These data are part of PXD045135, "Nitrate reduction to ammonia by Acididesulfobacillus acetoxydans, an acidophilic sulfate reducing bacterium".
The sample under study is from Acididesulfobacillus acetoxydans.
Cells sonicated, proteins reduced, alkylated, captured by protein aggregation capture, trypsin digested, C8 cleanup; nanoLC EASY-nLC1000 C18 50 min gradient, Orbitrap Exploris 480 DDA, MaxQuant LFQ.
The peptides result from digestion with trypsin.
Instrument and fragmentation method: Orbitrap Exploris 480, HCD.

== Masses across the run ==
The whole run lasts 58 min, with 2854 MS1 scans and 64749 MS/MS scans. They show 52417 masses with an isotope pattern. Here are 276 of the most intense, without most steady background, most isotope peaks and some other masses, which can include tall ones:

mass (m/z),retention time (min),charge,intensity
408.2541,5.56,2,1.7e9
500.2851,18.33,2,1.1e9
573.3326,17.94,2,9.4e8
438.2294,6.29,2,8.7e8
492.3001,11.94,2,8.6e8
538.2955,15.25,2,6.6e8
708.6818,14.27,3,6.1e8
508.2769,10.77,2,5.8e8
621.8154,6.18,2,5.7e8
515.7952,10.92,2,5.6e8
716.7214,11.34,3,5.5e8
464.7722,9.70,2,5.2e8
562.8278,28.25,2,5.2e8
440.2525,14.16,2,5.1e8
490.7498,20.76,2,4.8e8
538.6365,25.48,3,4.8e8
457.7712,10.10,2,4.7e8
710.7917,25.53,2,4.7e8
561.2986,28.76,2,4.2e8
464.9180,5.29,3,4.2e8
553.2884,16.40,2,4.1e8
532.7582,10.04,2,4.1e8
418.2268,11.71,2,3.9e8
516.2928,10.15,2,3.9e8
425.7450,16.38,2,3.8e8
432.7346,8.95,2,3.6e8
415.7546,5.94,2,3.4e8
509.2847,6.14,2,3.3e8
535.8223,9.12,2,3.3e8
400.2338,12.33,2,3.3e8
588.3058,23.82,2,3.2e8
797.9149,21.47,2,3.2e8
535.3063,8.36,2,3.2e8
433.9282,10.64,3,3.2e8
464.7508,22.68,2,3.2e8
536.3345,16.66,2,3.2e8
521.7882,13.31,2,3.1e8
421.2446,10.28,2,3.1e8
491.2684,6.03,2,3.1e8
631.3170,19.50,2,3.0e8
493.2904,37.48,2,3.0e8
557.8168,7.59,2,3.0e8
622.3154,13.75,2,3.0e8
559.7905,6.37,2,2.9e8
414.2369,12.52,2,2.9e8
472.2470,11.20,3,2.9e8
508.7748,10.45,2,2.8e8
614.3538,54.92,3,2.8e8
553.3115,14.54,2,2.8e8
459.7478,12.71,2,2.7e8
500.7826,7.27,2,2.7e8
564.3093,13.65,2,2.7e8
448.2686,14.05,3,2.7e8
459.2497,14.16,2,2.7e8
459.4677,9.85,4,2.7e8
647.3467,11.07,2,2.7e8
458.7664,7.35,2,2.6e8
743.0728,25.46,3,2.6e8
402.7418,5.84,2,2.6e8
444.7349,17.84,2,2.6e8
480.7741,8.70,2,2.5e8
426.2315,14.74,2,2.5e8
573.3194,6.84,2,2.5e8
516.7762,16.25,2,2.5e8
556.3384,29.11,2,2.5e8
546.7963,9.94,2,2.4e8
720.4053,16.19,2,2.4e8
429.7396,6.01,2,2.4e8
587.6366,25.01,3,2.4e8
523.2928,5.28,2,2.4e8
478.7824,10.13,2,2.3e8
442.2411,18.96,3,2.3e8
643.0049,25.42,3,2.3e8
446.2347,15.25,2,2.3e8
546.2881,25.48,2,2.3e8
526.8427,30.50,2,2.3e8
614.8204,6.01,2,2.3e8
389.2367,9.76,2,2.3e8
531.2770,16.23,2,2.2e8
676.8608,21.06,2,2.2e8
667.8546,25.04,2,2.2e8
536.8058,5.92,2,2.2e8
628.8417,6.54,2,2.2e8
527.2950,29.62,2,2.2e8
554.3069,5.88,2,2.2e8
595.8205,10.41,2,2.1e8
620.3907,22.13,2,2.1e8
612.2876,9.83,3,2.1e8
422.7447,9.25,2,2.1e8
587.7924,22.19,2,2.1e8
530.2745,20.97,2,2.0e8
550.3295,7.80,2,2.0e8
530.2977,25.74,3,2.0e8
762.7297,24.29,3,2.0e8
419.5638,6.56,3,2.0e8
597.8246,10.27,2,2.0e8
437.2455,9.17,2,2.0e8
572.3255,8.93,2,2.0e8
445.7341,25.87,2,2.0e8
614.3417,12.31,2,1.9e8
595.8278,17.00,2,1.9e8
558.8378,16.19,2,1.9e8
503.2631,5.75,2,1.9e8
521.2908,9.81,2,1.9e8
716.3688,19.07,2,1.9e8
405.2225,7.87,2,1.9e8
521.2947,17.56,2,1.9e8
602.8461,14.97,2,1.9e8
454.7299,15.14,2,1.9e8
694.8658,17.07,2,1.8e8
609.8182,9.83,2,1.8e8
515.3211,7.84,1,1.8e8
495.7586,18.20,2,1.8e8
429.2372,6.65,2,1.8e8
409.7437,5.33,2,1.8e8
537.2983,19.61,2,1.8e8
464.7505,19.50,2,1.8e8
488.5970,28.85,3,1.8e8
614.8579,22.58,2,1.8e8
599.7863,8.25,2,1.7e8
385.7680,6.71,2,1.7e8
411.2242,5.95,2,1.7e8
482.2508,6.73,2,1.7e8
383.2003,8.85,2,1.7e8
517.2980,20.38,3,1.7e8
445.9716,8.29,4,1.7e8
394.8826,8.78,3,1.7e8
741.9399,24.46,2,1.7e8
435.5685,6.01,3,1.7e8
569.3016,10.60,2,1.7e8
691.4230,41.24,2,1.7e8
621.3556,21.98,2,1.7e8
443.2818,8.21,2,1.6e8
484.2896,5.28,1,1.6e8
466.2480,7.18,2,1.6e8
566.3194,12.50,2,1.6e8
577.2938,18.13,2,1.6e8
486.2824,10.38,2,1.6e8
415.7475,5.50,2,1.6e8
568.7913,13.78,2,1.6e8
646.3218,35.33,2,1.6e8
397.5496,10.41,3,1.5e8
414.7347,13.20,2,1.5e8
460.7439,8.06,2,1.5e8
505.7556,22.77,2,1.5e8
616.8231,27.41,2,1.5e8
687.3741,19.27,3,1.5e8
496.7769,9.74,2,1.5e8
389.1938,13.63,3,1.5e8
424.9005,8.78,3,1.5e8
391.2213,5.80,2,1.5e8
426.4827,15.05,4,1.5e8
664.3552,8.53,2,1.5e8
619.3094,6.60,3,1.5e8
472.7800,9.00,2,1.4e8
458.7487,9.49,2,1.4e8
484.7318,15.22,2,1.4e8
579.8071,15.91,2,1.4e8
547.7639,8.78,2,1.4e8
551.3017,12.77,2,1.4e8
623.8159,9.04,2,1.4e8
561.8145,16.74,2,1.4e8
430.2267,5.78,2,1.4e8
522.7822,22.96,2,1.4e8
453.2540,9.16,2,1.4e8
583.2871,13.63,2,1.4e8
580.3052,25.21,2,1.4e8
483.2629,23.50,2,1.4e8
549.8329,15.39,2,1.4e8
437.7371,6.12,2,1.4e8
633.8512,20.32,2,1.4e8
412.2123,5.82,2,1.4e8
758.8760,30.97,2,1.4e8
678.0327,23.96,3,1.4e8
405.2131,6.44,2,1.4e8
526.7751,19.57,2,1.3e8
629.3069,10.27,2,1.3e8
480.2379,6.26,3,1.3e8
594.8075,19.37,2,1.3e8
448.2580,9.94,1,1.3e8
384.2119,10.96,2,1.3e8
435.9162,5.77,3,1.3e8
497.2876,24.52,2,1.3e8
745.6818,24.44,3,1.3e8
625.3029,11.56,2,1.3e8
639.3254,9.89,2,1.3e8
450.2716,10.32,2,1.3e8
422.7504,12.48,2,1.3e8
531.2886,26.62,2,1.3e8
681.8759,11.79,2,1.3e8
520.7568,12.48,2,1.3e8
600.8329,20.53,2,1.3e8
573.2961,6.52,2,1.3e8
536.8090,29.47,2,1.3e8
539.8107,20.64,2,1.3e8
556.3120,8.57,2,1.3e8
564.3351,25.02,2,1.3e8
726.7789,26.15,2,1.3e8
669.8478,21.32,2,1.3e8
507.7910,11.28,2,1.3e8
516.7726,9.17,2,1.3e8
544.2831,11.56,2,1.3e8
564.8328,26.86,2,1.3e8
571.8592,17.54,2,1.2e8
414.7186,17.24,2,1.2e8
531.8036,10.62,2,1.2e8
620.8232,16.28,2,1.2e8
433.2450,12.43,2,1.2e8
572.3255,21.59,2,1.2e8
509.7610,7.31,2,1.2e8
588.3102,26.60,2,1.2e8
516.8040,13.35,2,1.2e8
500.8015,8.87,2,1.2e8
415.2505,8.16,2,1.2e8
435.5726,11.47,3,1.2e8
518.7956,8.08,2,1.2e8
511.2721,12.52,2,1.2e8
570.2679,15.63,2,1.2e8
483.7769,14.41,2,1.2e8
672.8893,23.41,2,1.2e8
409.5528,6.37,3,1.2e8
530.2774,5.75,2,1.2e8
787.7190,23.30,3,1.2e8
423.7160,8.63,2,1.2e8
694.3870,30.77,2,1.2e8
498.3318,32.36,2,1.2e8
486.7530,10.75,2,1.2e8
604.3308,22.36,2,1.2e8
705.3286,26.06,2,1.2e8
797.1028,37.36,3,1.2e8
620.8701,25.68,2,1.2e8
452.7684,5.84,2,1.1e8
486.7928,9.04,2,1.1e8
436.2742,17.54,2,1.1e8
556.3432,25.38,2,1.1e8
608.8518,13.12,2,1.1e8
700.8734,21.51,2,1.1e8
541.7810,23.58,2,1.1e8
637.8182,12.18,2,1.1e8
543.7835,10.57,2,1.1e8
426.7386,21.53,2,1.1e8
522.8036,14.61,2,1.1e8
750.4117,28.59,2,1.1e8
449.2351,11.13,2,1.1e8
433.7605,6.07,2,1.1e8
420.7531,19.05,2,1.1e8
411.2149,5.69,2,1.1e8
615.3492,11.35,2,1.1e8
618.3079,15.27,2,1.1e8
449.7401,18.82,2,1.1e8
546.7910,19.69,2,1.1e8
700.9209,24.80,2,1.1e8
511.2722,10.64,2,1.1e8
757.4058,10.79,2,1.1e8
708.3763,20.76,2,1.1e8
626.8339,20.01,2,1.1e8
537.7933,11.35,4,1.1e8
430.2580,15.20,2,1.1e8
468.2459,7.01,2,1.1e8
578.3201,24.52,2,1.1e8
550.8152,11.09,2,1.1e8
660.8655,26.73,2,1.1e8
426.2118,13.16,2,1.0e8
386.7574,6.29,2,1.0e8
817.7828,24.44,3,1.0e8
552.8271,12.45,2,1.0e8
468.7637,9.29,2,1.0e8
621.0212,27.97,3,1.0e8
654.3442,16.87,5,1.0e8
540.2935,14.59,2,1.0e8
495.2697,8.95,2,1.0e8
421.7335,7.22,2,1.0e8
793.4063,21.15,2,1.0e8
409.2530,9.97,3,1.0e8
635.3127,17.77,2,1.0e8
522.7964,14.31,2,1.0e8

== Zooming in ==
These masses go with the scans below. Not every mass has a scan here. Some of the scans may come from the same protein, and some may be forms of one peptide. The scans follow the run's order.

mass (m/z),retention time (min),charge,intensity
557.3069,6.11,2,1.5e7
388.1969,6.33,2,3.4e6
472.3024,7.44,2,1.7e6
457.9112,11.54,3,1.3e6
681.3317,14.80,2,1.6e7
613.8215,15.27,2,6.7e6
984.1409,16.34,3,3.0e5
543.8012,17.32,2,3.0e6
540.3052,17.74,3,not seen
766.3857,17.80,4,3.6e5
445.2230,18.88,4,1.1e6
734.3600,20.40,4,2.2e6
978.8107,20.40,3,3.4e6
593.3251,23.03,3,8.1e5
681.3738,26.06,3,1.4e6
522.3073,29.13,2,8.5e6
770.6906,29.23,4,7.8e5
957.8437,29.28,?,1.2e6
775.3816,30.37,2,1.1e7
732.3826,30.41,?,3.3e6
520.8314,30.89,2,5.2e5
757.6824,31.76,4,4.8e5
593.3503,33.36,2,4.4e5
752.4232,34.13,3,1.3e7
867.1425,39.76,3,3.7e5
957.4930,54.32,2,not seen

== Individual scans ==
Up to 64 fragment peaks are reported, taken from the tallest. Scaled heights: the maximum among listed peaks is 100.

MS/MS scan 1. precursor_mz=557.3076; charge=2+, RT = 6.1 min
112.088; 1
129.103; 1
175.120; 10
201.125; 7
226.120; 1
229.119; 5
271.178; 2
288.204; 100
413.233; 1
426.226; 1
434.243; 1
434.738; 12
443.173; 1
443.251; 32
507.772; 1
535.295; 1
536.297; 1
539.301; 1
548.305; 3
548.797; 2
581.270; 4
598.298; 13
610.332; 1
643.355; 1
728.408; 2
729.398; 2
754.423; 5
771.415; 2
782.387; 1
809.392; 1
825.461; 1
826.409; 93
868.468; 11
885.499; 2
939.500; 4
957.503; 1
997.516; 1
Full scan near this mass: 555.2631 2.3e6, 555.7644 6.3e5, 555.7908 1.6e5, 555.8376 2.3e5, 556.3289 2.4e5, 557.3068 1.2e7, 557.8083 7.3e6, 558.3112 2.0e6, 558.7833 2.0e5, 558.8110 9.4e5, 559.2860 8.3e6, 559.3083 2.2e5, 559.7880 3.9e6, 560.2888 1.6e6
Annotation:
112.088 → Imm-R-NH3
175.120 → y1
201.125 → a2
226.120 → internal PQ
229.119 → b2
271.178 → y2-NH3
288.204 → y2
434.243 → y7-H2O^2+
434.738 → y7-NH3^2+
443.251 → y7^2+
507.772 → y8^2+
548.305 → p-H2O^2+
548.797 → p-NH3^2+
598.298 → internal PQRTD
610.332 → b5
643.355 → y5-NH3
771.415 → y6-NH3
826.409 → b7
868.468 → y7-NH3
885.499 → y7
939.500 → b8
997.516 → y8-NH3
Peptide: VEPQRTDLR
Confidence: confident

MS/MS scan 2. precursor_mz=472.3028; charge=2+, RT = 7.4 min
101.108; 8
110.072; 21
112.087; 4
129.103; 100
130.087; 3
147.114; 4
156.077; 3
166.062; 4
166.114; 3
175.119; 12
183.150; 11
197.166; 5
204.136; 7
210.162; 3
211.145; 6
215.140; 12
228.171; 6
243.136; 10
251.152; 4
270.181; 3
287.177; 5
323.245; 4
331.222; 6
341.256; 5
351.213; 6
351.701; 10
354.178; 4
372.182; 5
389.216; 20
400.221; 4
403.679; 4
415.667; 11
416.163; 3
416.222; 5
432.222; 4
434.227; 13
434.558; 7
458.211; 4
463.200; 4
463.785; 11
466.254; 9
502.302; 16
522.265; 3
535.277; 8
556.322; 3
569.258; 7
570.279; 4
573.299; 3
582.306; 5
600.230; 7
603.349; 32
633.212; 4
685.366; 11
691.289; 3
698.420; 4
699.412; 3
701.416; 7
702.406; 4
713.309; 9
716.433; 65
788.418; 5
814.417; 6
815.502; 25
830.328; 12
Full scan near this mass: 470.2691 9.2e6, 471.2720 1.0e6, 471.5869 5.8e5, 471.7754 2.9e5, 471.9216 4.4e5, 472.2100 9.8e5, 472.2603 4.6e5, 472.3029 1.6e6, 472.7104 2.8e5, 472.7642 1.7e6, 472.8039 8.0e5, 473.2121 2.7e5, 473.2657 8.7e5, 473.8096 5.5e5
Annotation:
101.108 → a1
129.103 → y1-H2O
130.087 → y1-NH3
147.114 → y1
204.136 → y2
210.162 → b2-H2O
211.145 → b2-NH3
228.171 → b2
323.245 → b3-H2O
341.256 → b3
389.216 → y4
400.221 → internal TIGQ
463.785 → p-NH3^2+
502.302 → y5
603.349 → y6
698.420 → y7-H2O
699.412 → y7-NH3
716.433 → y7
815.502 → y8
Peptide: KVITIGQGK
Confidence: confident

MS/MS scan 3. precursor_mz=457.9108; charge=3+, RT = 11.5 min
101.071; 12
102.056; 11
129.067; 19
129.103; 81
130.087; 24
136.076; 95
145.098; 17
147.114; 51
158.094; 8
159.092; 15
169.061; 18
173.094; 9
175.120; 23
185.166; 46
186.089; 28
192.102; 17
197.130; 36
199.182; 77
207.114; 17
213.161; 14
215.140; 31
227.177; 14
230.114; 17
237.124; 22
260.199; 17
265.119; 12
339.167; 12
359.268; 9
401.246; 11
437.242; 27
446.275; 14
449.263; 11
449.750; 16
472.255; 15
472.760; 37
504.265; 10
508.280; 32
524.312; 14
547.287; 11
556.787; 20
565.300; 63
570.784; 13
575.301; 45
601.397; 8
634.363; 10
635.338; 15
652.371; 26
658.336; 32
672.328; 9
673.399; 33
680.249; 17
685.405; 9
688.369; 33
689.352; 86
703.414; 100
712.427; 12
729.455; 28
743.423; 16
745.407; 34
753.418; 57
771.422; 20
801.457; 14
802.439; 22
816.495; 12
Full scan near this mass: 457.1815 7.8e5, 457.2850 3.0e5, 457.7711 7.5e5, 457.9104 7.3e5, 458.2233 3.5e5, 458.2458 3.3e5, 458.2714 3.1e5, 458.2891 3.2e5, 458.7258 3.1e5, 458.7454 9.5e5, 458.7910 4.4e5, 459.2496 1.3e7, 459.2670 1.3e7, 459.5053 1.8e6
Annotation:
102.056 → a1
136.076 → Imm-Y
158.094 → y1-NH3
175.120 → y1
215.140 → a2
339.167 → b3-H2O
437.242 → y6^2+
472.760 → y7^2+
508.280 → y8^2+
556.787 → y9-NH3^2+
565.300 → y9^2+
Peptide: EINAAYIEHRR
Confidence: confident

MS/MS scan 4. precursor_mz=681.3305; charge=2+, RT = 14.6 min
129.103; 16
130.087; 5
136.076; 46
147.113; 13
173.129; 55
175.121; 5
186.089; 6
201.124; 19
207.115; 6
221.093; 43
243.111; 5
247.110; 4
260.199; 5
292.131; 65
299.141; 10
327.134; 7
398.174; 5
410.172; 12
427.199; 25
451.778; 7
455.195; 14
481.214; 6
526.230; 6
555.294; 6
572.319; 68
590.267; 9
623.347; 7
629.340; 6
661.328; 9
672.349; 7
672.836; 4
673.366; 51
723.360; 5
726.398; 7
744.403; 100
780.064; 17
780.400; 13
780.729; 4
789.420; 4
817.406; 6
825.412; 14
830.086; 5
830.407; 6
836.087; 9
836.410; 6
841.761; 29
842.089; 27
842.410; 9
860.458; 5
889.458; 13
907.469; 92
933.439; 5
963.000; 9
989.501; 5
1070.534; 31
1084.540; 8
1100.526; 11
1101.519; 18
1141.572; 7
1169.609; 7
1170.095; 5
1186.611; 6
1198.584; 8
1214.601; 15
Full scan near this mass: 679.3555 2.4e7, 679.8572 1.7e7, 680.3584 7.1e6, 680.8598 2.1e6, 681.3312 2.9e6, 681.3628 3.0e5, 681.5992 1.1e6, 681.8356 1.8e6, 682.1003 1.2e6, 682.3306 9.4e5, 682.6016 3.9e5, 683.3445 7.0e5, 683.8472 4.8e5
Annotation:
136.076 → Imm-Y
175.121 → y1
221.093 → b2
292.131 → b3
299.141 → internal YY-CO
327.134 → internal YY
398.174 → internal AYY
427.199 → a4
455.195 → b4
555.294 → y5-NH3
572.319 → y5
673.366 → y6
726.398 → y7-H2O
744.403 → y7
889.458 → y8-H2O
907.469 → y8
1070.534 → y9
1141.572 → y10
1198.584 → y11
Peptide: YGAYYATPAQTR
Confidence: confident

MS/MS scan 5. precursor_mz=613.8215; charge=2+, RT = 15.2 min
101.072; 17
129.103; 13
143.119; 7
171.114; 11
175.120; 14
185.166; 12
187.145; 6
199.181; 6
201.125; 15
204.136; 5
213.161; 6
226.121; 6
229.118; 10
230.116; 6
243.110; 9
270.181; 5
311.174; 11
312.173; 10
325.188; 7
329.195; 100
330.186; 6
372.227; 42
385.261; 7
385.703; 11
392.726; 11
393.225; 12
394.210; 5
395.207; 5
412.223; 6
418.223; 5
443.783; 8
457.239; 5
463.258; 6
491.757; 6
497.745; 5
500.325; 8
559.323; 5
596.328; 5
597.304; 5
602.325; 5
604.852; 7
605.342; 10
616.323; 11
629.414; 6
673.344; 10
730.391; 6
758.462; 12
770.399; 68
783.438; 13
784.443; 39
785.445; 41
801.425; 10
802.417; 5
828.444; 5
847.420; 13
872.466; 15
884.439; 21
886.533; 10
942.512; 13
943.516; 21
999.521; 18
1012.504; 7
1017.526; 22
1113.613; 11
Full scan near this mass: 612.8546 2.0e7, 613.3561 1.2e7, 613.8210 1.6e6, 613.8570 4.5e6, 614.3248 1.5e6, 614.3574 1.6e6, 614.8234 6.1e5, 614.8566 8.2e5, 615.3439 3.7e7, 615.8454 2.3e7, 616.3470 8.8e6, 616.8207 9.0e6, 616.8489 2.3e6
Annotation: nothing assigned
Peptide: none found

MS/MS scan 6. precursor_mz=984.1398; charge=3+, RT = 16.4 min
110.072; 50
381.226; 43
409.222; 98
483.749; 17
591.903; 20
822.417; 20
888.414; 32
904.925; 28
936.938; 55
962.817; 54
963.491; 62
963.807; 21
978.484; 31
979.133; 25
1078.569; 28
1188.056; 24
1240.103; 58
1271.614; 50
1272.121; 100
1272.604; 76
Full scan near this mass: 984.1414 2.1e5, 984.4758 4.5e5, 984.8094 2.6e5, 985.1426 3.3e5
Annotation:
110.072 → Imm-H
381.226 → a4
409.222 → b4
822.417 → y8
888.414 → y17^2+
936.938 → y18^2+
962.817 → p-CH4SO^3+
978.484 → p-NH3^3+
1078.569 → b11
1271.614 → y25^2+
1272.121 → y25^2+ M+1
Peptide: SLAHPASVDSIPSSGNQEDHVSM[Oxidation]GTIAAR
Confidence: possible

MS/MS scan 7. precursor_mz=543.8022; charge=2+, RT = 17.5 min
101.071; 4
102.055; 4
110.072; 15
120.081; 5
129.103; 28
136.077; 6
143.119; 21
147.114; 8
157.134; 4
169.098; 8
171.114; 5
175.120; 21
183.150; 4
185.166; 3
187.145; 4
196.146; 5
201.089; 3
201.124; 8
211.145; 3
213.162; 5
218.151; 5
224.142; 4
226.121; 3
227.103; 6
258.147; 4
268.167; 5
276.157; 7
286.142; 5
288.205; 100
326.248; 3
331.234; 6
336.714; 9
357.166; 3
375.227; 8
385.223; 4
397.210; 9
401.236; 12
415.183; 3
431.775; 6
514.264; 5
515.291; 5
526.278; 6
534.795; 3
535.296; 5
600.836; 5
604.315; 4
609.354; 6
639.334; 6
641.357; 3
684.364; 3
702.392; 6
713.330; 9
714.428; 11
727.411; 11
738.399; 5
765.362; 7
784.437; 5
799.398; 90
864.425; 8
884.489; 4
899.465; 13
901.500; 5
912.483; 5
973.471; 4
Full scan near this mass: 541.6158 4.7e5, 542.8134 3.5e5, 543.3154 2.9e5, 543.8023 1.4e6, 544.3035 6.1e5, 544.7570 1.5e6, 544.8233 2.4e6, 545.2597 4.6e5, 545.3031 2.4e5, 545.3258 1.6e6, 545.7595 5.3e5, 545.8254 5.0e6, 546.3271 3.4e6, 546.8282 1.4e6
Annotation:
102.055 → Imm-E
143.119 → a2
171.114 → b2
175.120 → y1
258.147 → a3
286.142 → b3
288.205 → y2
336.714 → y5^2+
385.223 → y3-H2O
401.236 → y6^2+
415.183 → b4
514.264 → internal DEIR
515.291 → y8^2+
534.795 → p-H2O^2+
784.437 → y6-NH3
799.398 → b7
884.489 → a8
899.465 → y7-NH3
912.483 → b8
Peptide: GIDEIRDLR
Confidence: confident

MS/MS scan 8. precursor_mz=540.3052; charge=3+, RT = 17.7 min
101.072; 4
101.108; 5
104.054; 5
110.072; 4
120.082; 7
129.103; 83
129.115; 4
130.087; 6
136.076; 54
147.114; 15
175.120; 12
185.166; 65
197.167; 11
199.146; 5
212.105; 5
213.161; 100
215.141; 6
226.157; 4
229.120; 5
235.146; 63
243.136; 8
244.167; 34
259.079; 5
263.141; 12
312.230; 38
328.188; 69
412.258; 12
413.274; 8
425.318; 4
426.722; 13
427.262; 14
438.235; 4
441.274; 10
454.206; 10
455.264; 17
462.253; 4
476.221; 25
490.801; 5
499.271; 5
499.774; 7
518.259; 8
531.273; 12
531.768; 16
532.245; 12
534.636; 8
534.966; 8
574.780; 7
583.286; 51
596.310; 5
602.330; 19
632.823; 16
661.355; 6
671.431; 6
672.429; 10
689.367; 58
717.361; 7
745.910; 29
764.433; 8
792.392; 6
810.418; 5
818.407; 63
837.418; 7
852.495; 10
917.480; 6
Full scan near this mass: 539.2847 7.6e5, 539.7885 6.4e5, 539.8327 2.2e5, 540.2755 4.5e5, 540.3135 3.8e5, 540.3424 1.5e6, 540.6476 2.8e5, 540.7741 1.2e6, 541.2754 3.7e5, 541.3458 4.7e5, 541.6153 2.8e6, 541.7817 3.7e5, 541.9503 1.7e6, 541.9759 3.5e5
Annotation:
101.108 → a1
120.082 → Imm-F
129.115 → Imm-R
175.120 → y1
426.722 → y7^2+
534.636 → p-NH3^3+
534.966 → p-NH3^3+ M+1
574.780 → y10-NH3^2+
583.286 → y10^2+
632.823 → y11^2+
689.367 → y12^2+
745.910 → y13^2+
Peptide: KILVPTDASEFSRR
Confidence: probable
Another precursor seems to contribute: YVTDFPNPK, charge 2, m/z 540.77; its peaks: y1 147.114, y2 244.167, b2 263.141, y4 455.264, y5 602.330, y6 717.361, y7 818.407, y8 917.480

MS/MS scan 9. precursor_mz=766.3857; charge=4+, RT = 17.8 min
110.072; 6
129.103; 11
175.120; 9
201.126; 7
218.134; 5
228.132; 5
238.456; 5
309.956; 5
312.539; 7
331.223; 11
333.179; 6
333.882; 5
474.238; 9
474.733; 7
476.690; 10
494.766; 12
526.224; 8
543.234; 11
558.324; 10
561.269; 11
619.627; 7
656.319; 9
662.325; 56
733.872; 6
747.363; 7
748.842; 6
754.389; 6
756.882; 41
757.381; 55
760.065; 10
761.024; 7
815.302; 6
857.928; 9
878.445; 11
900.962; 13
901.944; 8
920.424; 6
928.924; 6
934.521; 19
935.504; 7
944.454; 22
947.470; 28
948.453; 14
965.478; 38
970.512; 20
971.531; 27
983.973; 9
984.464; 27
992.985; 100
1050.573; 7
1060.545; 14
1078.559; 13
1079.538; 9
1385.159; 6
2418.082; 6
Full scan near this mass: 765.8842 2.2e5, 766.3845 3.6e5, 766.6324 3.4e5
Annotation:
110.072 → Imm-H
129.103 → y1-H2O
201.126 → b2
474.238 → b10-H2O^2+
662.325 → y19^3+
878.445 → b9
934.521 → y9
944.454 → y18^2+
947.470 → b10-H2O
965.478 → b10
983.973 → y19-H2O^2+
984.464 → y19-NH3^2+
992.985 → y19^2+
1060.545 → b11-H2O
1078.559 → b11
Peptide: SLAHPASVDSIPSSGNQEDHVSMGTIAARK
Confidence: possible

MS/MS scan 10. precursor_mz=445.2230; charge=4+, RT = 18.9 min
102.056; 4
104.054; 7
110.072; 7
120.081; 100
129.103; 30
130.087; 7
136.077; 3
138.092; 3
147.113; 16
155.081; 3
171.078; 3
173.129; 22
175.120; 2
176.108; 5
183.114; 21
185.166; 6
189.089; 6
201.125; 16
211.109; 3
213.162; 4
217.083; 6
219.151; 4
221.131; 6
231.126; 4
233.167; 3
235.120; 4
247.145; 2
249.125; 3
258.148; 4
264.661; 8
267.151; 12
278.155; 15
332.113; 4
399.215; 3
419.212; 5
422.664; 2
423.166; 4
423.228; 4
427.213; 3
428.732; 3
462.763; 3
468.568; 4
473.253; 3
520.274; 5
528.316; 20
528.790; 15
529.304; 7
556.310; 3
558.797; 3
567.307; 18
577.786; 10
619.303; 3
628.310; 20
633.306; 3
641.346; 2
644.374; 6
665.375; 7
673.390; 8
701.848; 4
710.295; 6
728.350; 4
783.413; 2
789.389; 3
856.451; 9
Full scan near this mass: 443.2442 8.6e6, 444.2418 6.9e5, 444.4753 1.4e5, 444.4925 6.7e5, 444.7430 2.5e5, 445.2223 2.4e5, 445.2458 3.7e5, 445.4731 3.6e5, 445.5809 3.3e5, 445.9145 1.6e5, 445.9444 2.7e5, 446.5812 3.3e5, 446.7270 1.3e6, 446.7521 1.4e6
Annotation:
102.056 → a1
104.054 → Imm-M
110.072 → Imm-H
120.081 → Imm-F
129.103 → y1-H2O
130.087 → y1-NH3
147.113 → y1
155.081 → internal PG
189.089 → internal TD-CO
201.125 → a2
211.109 → b2-H2O
217.083 → internal TD
219.151 → internal VF-CO
221.131 → internal FT-CO
235.120 → internal HP
247.145 → internal VF
249.125 → internal FT
258.148 → y2-NH3
264.661 → y5^2+
332.113 → internal TDD
419.212 → y11^3+
462.763 → y8^2+
520.274 → y9^2+
528.316 → y5
577.786 → y10^2+
619.303 → y11-H2O^2+
628.310 → y11^2+
665.375 → y6
701.848 → y12^2+
Peptide: EVFFTDDMKHPGVQK
Confidence: confident

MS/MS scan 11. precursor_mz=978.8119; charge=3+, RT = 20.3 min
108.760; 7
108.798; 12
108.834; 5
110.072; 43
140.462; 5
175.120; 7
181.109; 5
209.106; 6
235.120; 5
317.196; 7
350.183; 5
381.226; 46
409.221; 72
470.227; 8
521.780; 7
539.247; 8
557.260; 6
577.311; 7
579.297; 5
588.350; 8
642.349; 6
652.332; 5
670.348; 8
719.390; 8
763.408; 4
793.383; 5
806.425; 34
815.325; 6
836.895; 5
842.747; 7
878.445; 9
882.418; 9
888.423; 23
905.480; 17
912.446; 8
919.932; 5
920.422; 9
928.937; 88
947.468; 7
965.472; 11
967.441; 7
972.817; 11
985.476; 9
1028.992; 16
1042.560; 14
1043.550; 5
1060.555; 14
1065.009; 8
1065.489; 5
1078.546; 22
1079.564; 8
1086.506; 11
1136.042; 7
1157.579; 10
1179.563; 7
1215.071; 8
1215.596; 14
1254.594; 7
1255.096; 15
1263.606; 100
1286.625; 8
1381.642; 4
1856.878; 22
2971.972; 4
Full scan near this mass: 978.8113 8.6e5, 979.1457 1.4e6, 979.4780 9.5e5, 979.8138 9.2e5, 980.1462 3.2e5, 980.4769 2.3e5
Annotation:
110.072 → Imm-H
175.120 → y1
181.109 → internal AH-CO
209.106 → internal AH
235.120 → internal HP
317.196 → y3
381.226 → a4
409.221 → b4
470.227 → internal PASVD
521.780 → y10^2+
557.260 → internal PASVDS
577.311 → b6
579.297 → y11^2+
588.350 → y6
719.390 → y7
763.408 → b8
793.383 → y15^2+
806.425 → y8
836.895 → y16^2+
878.445 → b9
888.423 → y26^3+
905.480 → y9
919.932 → y18-H2O^2+
920.422 → y18-NH3^2+
928.937 → y18^2+
947.468 → b10-H2O
965.472 → b10
972.817 → p-H2O^3+
985.476 → y19^2+
1028.992 → y20^2+
1042.560 → y10
1060.555 → b11-H2O
1065.009 → b21^2+
1078.546 → b11
1086.506 → y21^2+
1136.042 → y22^2+
1157.579 → y11
1179.563 → y23^2+
1215.071 → y24^2+
1254.594 → y25-H2O^2+
1255.096 → y25-NH3^2+
1263.606 → y25^2+
1286.625 → y12
1856.878 → y18
Peptide: SLAHPASVDSIPSSGNQEDHVSMGTIAAR
Confidence: confident

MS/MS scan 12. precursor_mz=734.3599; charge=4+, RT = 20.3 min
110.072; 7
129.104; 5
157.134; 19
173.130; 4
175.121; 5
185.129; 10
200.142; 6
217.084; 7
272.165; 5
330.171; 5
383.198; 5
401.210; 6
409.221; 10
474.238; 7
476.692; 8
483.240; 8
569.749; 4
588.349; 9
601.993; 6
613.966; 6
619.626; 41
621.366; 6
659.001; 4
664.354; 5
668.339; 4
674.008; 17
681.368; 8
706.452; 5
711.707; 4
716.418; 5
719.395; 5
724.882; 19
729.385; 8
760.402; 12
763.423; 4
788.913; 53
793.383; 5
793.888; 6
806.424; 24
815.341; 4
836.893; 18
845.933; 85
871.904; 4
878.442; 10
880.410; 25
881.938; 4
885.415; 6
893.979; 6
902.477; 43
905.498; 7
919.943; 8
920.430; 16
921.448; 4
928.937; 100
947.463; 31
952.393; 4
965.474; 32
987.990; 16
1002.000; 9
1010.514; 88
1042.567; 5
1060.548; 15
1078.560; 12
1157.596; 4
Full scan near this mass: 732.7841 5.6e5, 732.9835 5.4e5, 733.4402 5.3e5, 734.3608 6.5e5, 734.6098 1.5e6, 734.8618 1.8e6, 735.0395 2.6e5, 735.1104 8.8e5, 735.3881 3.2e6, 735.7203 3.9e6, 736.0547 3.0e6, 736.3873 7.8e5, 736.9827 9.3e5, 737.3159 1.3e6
Same neutral mass as scan 11, at another charge and at about the same time. The peaks in common include scan 11's y7, y8, y9, y10, y11, y15^2+, y16^2+ and y18^2+.
Annotation:
110.072 → Imm-H
157.134 → internal LA-CO
173.130 → a2
175.121 → y1
185.129 → internal LA
272.165 → b3
409.221 → b4
474.238 → b10-H2O^2+
483.240 → b10^2+
588.349 → y6
619.626 → y18^3+
664.354 → b7
719.395 → y7
763.423 → b8
793.383 → y15^2+
793.888 → y15^2+ M+1
806.424 → y8
836.893 → y16^2+
871.904 → y17-NH3^2+
878.442 → b9
880.410 → y17^2+
905.498 → y9
919.943 → y18-H2O^2+
920.430 → y18-NH3^2+
928.937 → y18^2+
947.463 → b10-H2O
965.474 → b10
1042.567 → y10
1060.548 → b11-H2O
1078.560 → b11
1157.596 → y11
Peptide: SLAHPASVDSIPSSGNQEDHVSMGTIAAR
Confidence: confident

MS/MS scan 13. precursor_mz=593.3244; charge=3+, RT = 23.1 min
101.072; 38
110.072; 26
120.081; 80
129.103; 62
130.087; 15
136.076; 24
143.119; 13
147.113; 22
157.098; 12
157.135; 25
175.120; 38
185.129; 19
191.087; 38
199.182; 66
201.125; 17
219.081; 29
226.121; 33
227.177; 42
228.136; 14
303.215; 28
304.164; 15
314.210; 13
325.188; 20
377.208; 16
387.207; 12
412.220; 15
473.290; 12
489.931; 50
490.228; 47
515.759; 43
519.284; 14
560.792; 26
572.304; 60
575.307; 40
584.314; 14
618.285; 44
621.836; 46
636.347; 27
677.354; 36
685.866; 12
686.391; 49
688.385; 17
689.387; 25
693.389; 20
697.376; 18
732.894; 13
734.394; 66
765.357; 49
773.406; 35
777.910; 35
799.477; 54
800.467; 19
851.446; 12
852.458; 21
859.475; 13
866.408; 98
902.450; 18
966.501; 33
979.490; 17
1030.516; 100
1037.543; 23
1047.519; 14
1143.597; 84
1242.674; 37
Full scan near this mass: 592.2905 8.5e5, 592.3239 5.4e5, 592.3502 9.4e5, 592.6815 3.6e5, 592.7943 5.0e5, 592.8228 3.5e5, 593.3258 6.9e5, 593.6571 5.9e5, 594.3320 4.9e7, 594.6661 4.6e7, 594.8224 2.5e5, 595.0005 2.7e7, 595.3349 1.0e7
Annotation:
101.072 → Imm-Q
120.081 → Imm-F
175.120 → y1
304.164 → y2
490.228 → y4
618.285 → y5
686.391 → b7
765.357 → y6
799.477 → b8
866.408 → y7
979.490 → y8
Peptide: KLTAGSQLLTFQGEER
Confidence: confident

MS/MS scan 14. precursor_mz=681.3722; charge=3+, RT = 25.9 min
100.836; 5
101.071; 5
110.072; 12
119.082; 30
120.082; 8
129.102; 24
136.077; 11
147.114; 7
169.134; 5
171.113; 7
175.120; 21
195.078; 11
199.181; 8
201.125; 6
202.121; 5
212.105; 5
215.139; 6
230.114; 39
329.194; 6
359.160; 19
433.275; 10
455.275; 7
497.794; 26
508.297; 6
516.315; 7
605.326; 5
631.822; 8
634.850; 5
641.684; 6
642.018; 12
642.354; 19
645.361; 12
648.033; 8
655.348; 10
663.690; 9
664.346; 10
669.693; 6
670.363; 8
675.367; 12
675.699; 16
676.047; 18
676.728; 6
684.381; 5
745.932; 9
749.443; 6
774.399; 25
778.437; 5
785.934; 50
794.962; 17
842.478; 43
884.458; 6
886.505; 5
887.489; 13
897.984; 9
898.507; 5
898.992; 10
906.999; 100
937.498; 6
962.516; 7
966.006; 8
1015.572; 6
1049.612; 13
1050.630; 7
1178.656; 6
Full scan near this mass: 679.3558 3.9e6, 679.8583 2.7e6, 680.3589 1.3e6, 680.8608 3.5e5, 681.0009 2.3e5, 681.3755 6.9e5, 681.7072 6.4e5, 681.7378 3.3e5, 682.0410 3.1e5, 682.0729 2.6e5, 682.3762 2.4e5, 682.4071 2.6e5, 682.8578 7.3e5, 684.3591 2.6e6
Annotation:
101.071 → Imm-Q
171.113 → internal IG
175.120 → y1
202.121 → a2
212.105 → b2-H2O
230.114 → b2
359.160 → b3
455.275 → internal IGQR
508.297 → y8^2+
516.315 → y4
634.850 → b11^2+
645.361 → y5
675.367 → p-H2O^3+
675.699 → p-NH3^3+
684.381 → y11-H2O^2+
774.399 → y6
785.934 → y13^2+
842.478 → y14^2+
887.489 → y7
897.984 → y15-H2O^2+
906.999 → y15^2+
962.516 → y16-NH3^2+
1015.572 → y8
Peptide: TQEIGQRVDKLEEEIVR
Confidence: confident

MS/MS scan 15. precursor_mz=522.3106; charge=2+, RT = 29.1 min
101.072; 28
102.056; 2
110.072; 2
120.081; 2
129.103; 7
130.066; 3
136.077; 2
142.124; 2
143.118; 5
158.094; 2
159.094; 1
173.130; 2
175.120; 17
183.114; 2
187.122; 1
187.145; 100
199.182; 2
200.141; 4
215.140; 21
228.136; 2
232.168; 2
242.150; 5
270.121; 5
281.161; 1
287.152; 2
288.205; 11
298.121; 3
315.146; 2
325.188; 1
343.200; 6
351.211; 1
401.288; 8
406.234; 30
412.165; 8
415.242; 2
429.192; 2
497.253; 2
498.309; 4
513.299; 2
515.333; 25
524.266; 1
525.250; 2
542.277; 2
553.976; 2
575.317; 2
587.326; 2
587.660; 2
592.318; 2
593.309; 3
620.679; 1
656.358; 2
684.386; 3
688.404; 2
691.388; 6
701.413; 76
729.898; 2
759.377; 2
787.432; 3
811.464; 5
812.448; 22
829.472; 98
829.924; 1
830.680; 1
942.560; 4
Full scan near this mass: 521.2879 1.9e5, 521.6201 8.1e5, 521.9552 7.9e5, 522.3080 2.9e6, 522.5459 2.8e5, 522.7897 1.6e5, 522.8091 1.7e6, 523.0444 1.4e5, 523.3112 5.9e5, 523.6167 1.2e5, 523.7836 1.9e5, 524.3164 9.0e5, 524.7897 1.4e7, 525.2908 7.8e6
Annotation:
101.072 → Imm-Q
158.094 → y1-NH3
159.094 → Imm-W
175.120 → y1
187.145 → a2
200.141 → internal NL-CO
215.140 → b2
228.136 → internal NL
242.150 → internal LQ
287.152 → internal QW-CO
288.205 → y2
315.146 → internal QW
325.188 → b3-H2O
343.200 → b3
351.211 → y5^2+
401.288 → y3
415.242 → y6^2+
429.192 → internal QWN
498.309 → y4-NH3
513.299 → p-H2O^2+
515.333 → y4
542.277 → internal LQWN
684.386 → y5-NH3
701.413 → y5
812.448 → y6-NH3
829.472 → y6
942.560 → y7
Peptide: TLQWNLIR
Confidence: probable

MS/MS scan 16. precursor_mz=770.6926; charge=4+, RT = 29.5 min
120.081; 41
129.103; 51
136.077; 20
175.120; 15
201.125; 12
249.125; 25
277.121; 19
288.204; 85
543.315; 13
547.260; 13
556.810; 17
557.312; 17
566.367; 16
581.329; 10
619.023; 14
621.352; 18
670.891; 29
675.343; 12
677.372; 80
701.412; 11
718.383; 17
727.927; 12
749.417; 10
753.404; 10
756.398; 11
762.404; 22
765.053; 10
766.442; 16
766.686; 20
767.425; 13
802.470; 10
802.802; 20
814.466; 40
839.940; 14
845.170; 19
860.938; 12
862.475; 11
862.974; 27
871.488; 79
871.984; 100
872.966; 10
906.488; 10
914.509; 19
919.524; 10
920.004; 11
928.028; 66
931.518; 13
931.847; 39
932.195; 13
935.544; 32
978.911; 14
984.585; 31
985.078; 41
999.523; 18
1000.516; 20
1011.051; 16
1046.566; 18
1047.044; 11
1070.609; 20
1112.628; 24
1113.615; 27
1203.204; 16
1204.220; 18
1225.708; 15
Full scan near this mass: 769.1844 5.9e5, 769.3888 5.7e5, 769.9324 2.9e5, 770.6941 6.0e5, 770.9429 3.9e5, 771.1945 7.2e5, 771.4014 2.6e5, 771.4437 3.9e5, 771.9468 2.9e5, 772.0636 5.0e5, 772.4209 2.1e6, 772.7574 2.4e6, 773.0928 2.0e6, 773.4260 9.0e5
Annotation:
120.081 → Imm-F
175.120 → y1
201.125 → internal SL
249.125 → a2
277.121 → b2
288.204 → y2
543.315 → y14^3+
547.260 → b5
556.810 → b11^2+
557.312 → y9^2+
581.329 → y15^3+
619.023 → y16^3+
621.352 → y10^2+
670.891 → y11^2+
675.343 → b6
766.442 → p-NH3^4+
802.470 → y22^3+
802.802 → y22^3+ M+1
814.466 → y14^2+
845.170 → y23^3+
862.475 → y15-H2O^2+
862.974 → y15-NH3^2+
871.488 → y15^2+
871.984 → y15^2+ M+1
919.524 → y16-NH3^2+
928.028 → y16^2+
931.518 → b26^3+
931.847 → b26^3+ M+1
984.585 → y17^2+
999.523 → b10
1112.628 → b11
1113.615 → y9
1203.204 → y22^2+
1225.708 → b12
Peptide: FEGNVKPGGLLLLNSSLVKVEPQRTDLR
Confidence: probable

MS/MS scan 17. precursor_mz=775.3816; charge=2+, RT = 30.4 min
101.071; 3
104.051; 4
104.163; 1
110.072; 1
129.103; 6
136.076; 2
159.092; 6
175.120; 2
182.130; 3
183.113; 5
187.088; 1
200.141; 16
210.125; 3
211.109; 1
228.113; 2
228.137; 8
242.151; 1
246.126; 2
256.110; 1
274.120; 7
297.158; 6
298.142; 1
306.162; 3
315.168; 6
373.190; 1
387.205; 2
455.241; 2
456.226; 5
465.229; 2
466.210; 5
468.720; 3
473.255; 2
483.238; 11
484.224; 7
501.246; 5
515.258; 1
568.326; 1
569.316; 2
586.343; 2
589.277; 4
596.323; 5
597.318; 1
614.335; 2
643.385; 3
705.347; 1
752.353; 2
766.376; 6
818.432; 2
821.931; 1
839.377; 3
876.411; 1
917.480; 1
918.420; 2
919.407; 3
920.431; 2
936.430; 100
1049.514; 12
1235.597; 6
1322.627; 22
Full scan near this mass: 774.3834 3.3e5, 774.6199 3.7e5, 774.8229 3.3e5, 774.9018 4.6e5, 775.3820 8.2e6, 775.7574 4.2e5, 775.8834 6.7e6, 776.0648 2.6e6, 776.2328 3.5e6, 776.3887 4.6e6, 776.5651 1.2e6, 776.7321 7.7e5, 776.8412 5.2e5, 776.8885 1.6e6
Annotation:
101.071 → a1
104.051 → Imm-M
136.076 → Imm-Y
159.092 → Imm-W
175.120 → y1
200.141 → a2
210.125 → b2-H2O
211.109 → b2-NH3
228.137 → b2
246.126 → internal SW-CO
256.110 → internal SW-H2O
274.120 → internal SW
297.158 → b3-H2O
298.142 → b3-NH3
306.162 → y2
315.168 → b3
373.190 → internal VSW
387.205 → internal SWI
468.720 → y8^2+
473.255 → a4
483.238 → b4-H2O
484.224 → b4-NH3
501.246 → b4
586.343 → a5
589.277 → y5
596.323 → b5-H2O
614.335 → b5
752.353 → y6
766.376 → p-H2O^2+
839.377 → y7
918.420 → y8-H2O
919.407 → y8-NH3
936.430 → y8
1049.514 → y9
1235.597 → y10
1322.627 → y11
Peptide: QVSWIPSYGPEMR
Confidence: confident

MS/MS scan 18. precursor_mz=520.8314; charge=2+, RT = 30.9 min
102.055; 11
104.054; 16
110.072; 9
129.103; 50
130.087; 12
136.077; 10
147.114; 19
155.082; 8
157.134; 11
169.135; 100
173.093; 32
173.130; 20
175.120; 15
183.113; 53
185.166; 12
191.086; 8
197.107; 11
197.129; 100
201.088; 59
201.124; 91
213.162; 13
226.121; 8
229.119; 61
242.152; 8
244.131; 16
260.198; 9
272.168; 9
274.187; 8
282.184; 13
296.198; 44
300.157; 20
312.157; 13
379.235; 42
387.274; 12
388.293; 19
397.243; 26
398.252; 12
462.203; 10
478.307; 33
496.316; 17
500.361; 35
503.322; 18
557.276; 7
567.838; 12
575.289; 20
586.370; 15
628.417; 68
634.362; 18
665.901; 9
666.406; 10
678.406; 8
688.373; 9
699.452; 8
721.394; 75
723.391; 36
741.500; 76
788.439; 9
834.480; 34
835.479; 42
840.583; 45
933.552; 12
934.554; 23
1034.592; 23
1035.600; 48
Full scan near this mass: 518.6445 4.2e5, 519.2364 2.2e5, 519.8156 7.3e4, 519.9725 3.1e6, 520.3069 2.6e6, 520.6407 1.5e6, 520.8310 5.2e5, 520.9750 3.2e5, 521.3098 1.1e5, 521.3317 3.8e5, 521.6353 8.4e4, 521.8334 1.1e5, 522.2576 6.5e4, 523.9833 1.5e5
Annotation:
102.055 → Imm-E
173.093 → a2
175.120 → y1
201.088 → b2
274.187 → y2
300.157 → b3
387.274 → y3
500.361 → y4
628.417 → y5
741.500 → y6
Peptide: AEVLQILVR
Confidence: confident
Another precursor seems to contribute: LDPVVTVISMDKLK, charge 3, m/z 519.97; its peaks: y1 147.114, b2 229.119, y2 260.198, y3 388.293, y4 503.322, y5 634.362, y6 721.394, y7 834.480, y8 933.552, y9 1034.592

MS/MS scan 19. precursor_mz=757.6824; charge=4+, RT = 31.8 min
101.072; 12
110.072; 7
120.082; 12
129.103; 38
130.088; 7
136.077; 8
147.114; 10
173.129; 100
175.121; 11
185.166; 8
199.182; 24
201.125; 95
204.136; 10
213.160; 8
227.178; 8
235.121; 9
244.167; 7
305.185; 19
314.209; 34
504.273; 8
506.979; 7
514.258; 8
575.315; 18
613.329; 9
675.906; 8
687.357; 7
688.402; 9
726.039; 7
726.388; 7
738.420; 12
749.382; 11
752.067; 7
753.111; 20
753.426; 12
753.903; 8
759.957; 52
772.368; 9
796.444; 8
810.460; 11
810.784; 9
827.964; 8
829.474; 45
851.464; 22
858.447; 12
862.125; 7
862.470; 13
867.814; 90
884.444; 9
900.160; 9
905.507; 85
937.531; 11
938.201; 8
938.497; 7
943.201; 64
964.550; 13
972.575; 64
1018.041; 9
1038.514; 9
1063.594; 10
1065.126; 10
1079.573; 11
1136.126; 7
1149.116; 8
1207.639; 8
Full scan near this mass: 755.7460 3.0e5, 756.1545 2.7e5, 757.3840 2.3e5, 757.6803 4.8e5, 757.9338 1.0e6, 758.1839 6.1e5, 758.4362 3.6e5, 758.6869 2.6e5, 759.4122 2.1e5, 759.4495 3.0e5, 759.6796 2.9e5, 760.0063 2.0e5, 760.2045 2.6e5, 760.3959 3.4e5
Annotation:
101.072 → Imm-Q
129.103 → y1-H2O
130.088 → y1-NH3
147.114 → y1
173.129 → a2
185.166 → internal VI-CO
199.182 → internal IL-CO
201.125 → b2
204.136 → y2
213.160 → internal VI
227.178 → internal IL
305.185 → y3
314.209 → b3
506.979 → y15^3+
753.111 → y22^3+
753.426 → p-NH3^4+
759.957 → y15^2+
810.460 → y24^3+
829.474 → y25^3+
867.814 → y26^3+
905.507 → y27^3+
943.201 → y28^3+
972.575 → y19^2+
1065.126 → y21^2+
Peptide: TVILDGGDQGKPQTVPAGPARPLEVLLTGK
Confidence: probable

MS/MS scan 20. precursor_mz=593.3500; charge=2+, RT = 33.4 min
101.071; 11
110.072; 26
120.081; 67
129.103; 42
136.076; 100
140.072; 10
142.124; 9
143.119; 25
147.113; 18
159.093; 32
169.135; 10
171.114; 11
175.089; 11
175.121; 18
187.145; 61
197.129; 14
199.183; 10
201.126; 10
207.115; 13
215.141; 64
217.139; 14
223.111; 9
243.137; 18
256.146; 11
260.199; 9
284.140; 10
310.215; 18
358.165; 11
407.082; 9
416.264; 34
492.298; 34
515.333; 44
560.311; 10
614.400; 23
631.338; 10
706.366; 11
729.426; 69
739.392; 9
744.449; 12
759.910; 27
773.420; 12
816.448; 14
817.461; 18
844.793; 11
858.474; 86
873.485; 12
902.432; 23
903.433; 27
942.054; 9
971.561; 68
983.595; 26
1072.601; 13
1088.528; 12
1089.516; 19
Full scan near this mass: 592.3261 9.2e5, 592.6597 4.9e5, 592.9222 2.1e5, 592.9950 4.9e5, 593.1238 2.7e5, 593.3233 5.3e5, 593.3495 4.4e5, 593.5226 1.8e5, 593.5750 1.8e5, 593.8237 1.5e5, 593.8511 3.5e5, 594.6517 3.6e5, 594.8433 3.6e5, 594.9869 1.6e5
Annotation:
175.121 → y1
187.145 → a2
197.129 → b2-H2O
215.141 → b2
310.215 → b3-H2O
358.165 → internal LED
416.264 → y4
515.333 → y5
614.400 → y6
729.426 → y7
858.474 → y8
971.561 → y9
1072.601 → y10
Peptide: LTLEDVVAVAR
Confidence: confident

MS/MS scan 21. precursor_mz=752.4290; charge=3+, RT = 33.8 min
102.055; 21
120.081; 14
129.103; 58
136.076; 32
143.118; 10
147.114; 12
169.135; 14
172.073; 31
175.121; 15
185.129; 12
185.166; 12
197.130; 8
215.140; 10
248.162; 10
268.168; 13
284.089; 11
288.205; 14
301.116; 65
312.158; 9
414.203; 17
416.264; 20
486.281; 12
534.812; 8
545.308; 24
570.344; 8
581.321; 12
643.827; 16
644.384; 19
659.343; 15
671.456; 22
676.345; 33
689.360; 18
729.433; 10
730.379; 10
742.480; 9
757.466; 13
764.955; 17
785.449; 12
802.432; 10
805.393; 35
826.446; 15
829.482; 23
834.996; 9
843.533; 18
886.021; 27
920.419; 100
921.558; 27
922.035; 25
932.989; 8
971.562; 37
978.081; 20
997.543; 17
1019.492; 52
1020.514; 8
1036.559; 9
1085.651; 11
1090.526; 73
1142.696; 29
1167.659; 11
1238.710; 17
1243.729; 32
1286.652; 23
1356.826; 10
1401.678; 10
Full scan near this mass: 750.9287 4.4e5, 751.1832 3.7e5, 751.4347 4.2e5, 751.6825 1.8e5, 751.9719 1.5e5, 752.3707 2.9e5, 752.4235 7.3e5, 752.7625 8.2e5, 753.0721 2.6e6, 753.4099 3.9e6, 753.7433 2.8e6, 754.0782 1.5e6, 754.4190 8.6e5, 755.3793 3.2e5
Annotation:
102.055 → Imm-E
129.103 → y1-H2O
147.114 → y1
172.073 → b2
248.162 → y2
268.168 → internal APV
284.089 → b3-NH3
301.116 → b3
414.203 → b4
534.812 → y10-NH3^2+
671.456 → y6
729.433 → y14^2+
742.480 → y7
764.955 → y15^2+
829.482 → y16^2+
843.533 → y8
886.021 → y17^2+
978.081 → y19^2+
1085.651 → y10
1142.696 → y11
1243.729 → y12
1356.826 → y13
Peptide: NGELALEATLTGIETAPVKVTK
Confidence: confident
Another precursor seems to contribute: IKAPAYIVDPVAVDEMEAVAR, charge 3, m/z 753.07; its peaks: y1 175.121, y4 416.264, y5 545.308, b6 644.384, y6 676.345, b7 757.466, y7 805.393, y8 920.419, b9 971.562, y9 1019.492, y10 1090.526, y12 1286.652, y13 1401.678

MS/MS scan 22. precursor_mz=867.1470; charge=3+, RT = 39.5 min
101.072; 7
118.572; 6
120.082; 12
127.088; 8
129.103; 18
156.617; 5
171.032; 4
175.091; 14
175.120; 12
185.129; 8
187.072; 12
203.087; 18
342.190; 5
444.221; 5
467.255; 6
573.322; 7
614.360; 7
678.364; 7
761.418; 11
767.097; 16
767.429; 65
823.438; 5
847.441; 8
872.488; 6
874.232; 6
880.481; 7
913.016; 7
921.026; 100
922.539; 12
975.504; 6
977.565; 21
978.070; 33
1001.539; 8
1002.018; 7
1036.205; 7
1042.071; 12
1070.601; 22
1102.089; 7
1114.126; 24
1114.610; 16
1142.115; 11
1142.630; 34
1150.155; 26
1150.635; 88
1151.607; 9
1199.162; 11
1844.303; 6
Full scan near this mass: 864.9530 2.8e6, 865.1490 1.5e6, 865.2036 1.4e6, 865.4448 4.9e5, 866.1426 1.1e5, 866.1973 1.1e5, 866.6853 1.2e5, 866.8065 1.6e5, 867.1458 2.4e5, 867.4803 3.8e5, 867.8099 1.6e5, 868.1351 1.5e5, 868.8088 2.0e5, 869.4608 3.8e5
Annotation:
101.072 → Imm-Q
120.082 → Imm-F
175.091 → a2
175.120 → y1
203.087 → b2
444.221 → internal SRAE
872.488 → y15^2+
921.026 → y16^2+
977.565 → y17^2+
978.070 → y17^2+ M+1
1042.071 → y18^2+
1070.601 → y19^2+
1114.126 → y20^2+
1142.630 → y21^2+
1199.162 → y22^2+
Peptide: AMLGSGELPPSEFSRAEVLQILVR
Confidence: probable

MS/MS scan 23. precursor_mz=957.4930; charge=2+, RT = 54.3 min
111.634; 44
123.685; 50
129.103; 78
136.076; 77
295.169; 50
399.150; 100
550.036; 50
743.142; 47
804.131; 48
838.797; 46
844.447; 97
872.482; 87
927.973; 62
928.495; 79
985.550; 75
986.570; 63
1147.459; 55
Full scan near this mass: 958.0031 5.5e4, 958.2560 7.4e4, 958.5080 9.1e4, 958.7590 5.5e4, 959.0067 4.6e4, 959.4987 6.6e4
Annotation:
985.550 → y9
Peptide: KAEGESGVNGALSPEDVVR
Confidence: possible

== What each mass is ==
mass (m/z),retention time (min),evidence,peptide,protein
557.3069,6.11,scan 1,VEPQRTDLR,2-oxoglutarate oxidoreductase (A0A8S0XC69)
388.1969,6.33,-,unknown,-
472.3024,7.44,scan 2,KVITIGQGK,hutH
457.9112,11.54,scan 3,EINAAYIEHRR,DNA topoisomerase (ATP-hydrolyzing) (A0A8S0X065)
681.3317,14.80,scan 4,YGAYYATPAQTR,sat
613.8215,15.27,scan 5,unknown,-
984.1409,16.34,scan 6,SLAHPASVDSIPSSGNQEDHVSM[Oxidation]GTIAAR (uncertain),"hutH, if the peptide is right"
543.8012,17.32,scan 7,GIDEIRDLR,DNA-directed DNA polymerase (A0A8S0Y1R6)
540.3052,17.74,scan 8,KILVPTDASEFSRR,Universal stress protein (A0A8S0W1W5)
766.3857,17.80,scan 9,SLAHPASVDSIPSSGNQEDHVSMGTIAARK (uncertain),"hutH, if the peptide is right"
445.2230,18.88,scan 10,EVFFTDDMKHPGVQK,sat
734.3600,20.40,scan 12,SLAHPASVDSIPSSGNQEDHVSMGTIAAR,hutH
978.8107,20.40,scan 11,SLAHPASVDSIPSSGNQEDHVSMGTIAAR,hutH
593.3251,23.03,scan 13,KLTAGSQLLTFQGEER,hutH
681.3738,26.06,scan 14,TQEIGQRVDKLEEEIVR,DNA-directed DNA polymerase (A0A8S0Y1R6)
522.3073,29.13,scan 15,TLQWNLIR,hutH
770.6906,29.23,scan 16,FEGNVKPGGLLLLNSSLVKVEPQRTDLR,2-oxoglutarate oxidoreductase (A0A8S0XC69)
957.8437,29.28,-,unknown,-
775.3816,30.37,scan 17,QVSWIPSYGPEMR,2-oxoglutarate oxidoreductase (A0A8S0XC69)
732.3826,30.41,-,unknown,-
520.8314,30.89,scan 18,AEVLQILVR,sat
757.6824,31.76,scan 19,TVILDGGDQGKPQTVPAGPARPLEVLLTGK,DNA topoisomerase (ATP-hydrolyzing) (A0A8S0X065)
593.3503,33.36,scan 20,LTLEDVVAVAR,hutH
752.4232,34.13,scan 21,NGELALEATLTGIETAPVKVTK,Universal stress protein (A0A8S0W1W5)
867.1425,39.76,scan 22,AMLGSGELPPSEFSRAEVLQILVR,sat
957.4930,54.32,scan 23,KAEGESGVNGALSPEDVVR (uncertain),"DNA-directed DNA polymerase (A0A8S0Y1R6), if the peptide is right"

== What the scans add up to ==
- Scans 1, 16 and 17: 3 peptides of 2-oxoglutarate oxidoreductase (DEACI_2536, A0A8S0XC69). These scans cover residues 32-44 and 81-108 of its 180 residues.
- Scans 2, 11, 12, 13, 15 and 20: 5 peptides of Histidine ammonia-lyase (hutH, A0A8S0WEK6). These scans cover residues 7-26, 80-87, 264-279 and 402-430 of its 520 residues. Scans 6 and 9 may belong here too.
- Scans 3 and 19: 2 peptides of DNA topoisomerase (ATP-hydrolyzing) (DEACI_2840, A0A8S0X065). These scans cover residues 348-358 and 484-513 of its 831 residues.
- Scans 4, 10, 18 and 22: 4 peptides of Sulfate adenylyltransferase (sat, A0A8S0WL52). These scans cover residues 133-147, 172-183 and 361-384 of its 390 residues.
- Scans 7 and 14: 2 peptides of DNA-directed DNA polymerase (DEACI_0489, A0A8S0Y1R6). These scans cover residues 101-109 and 368-384 of its 632 residues. Scan 23 may belong here too.
- Scans 8 and 21: 2 peptides of Universal stress protein (DEACI_0687, A0A8S0W1W5). These scans cover residues 7-20 and 67-88 of its 145 residues.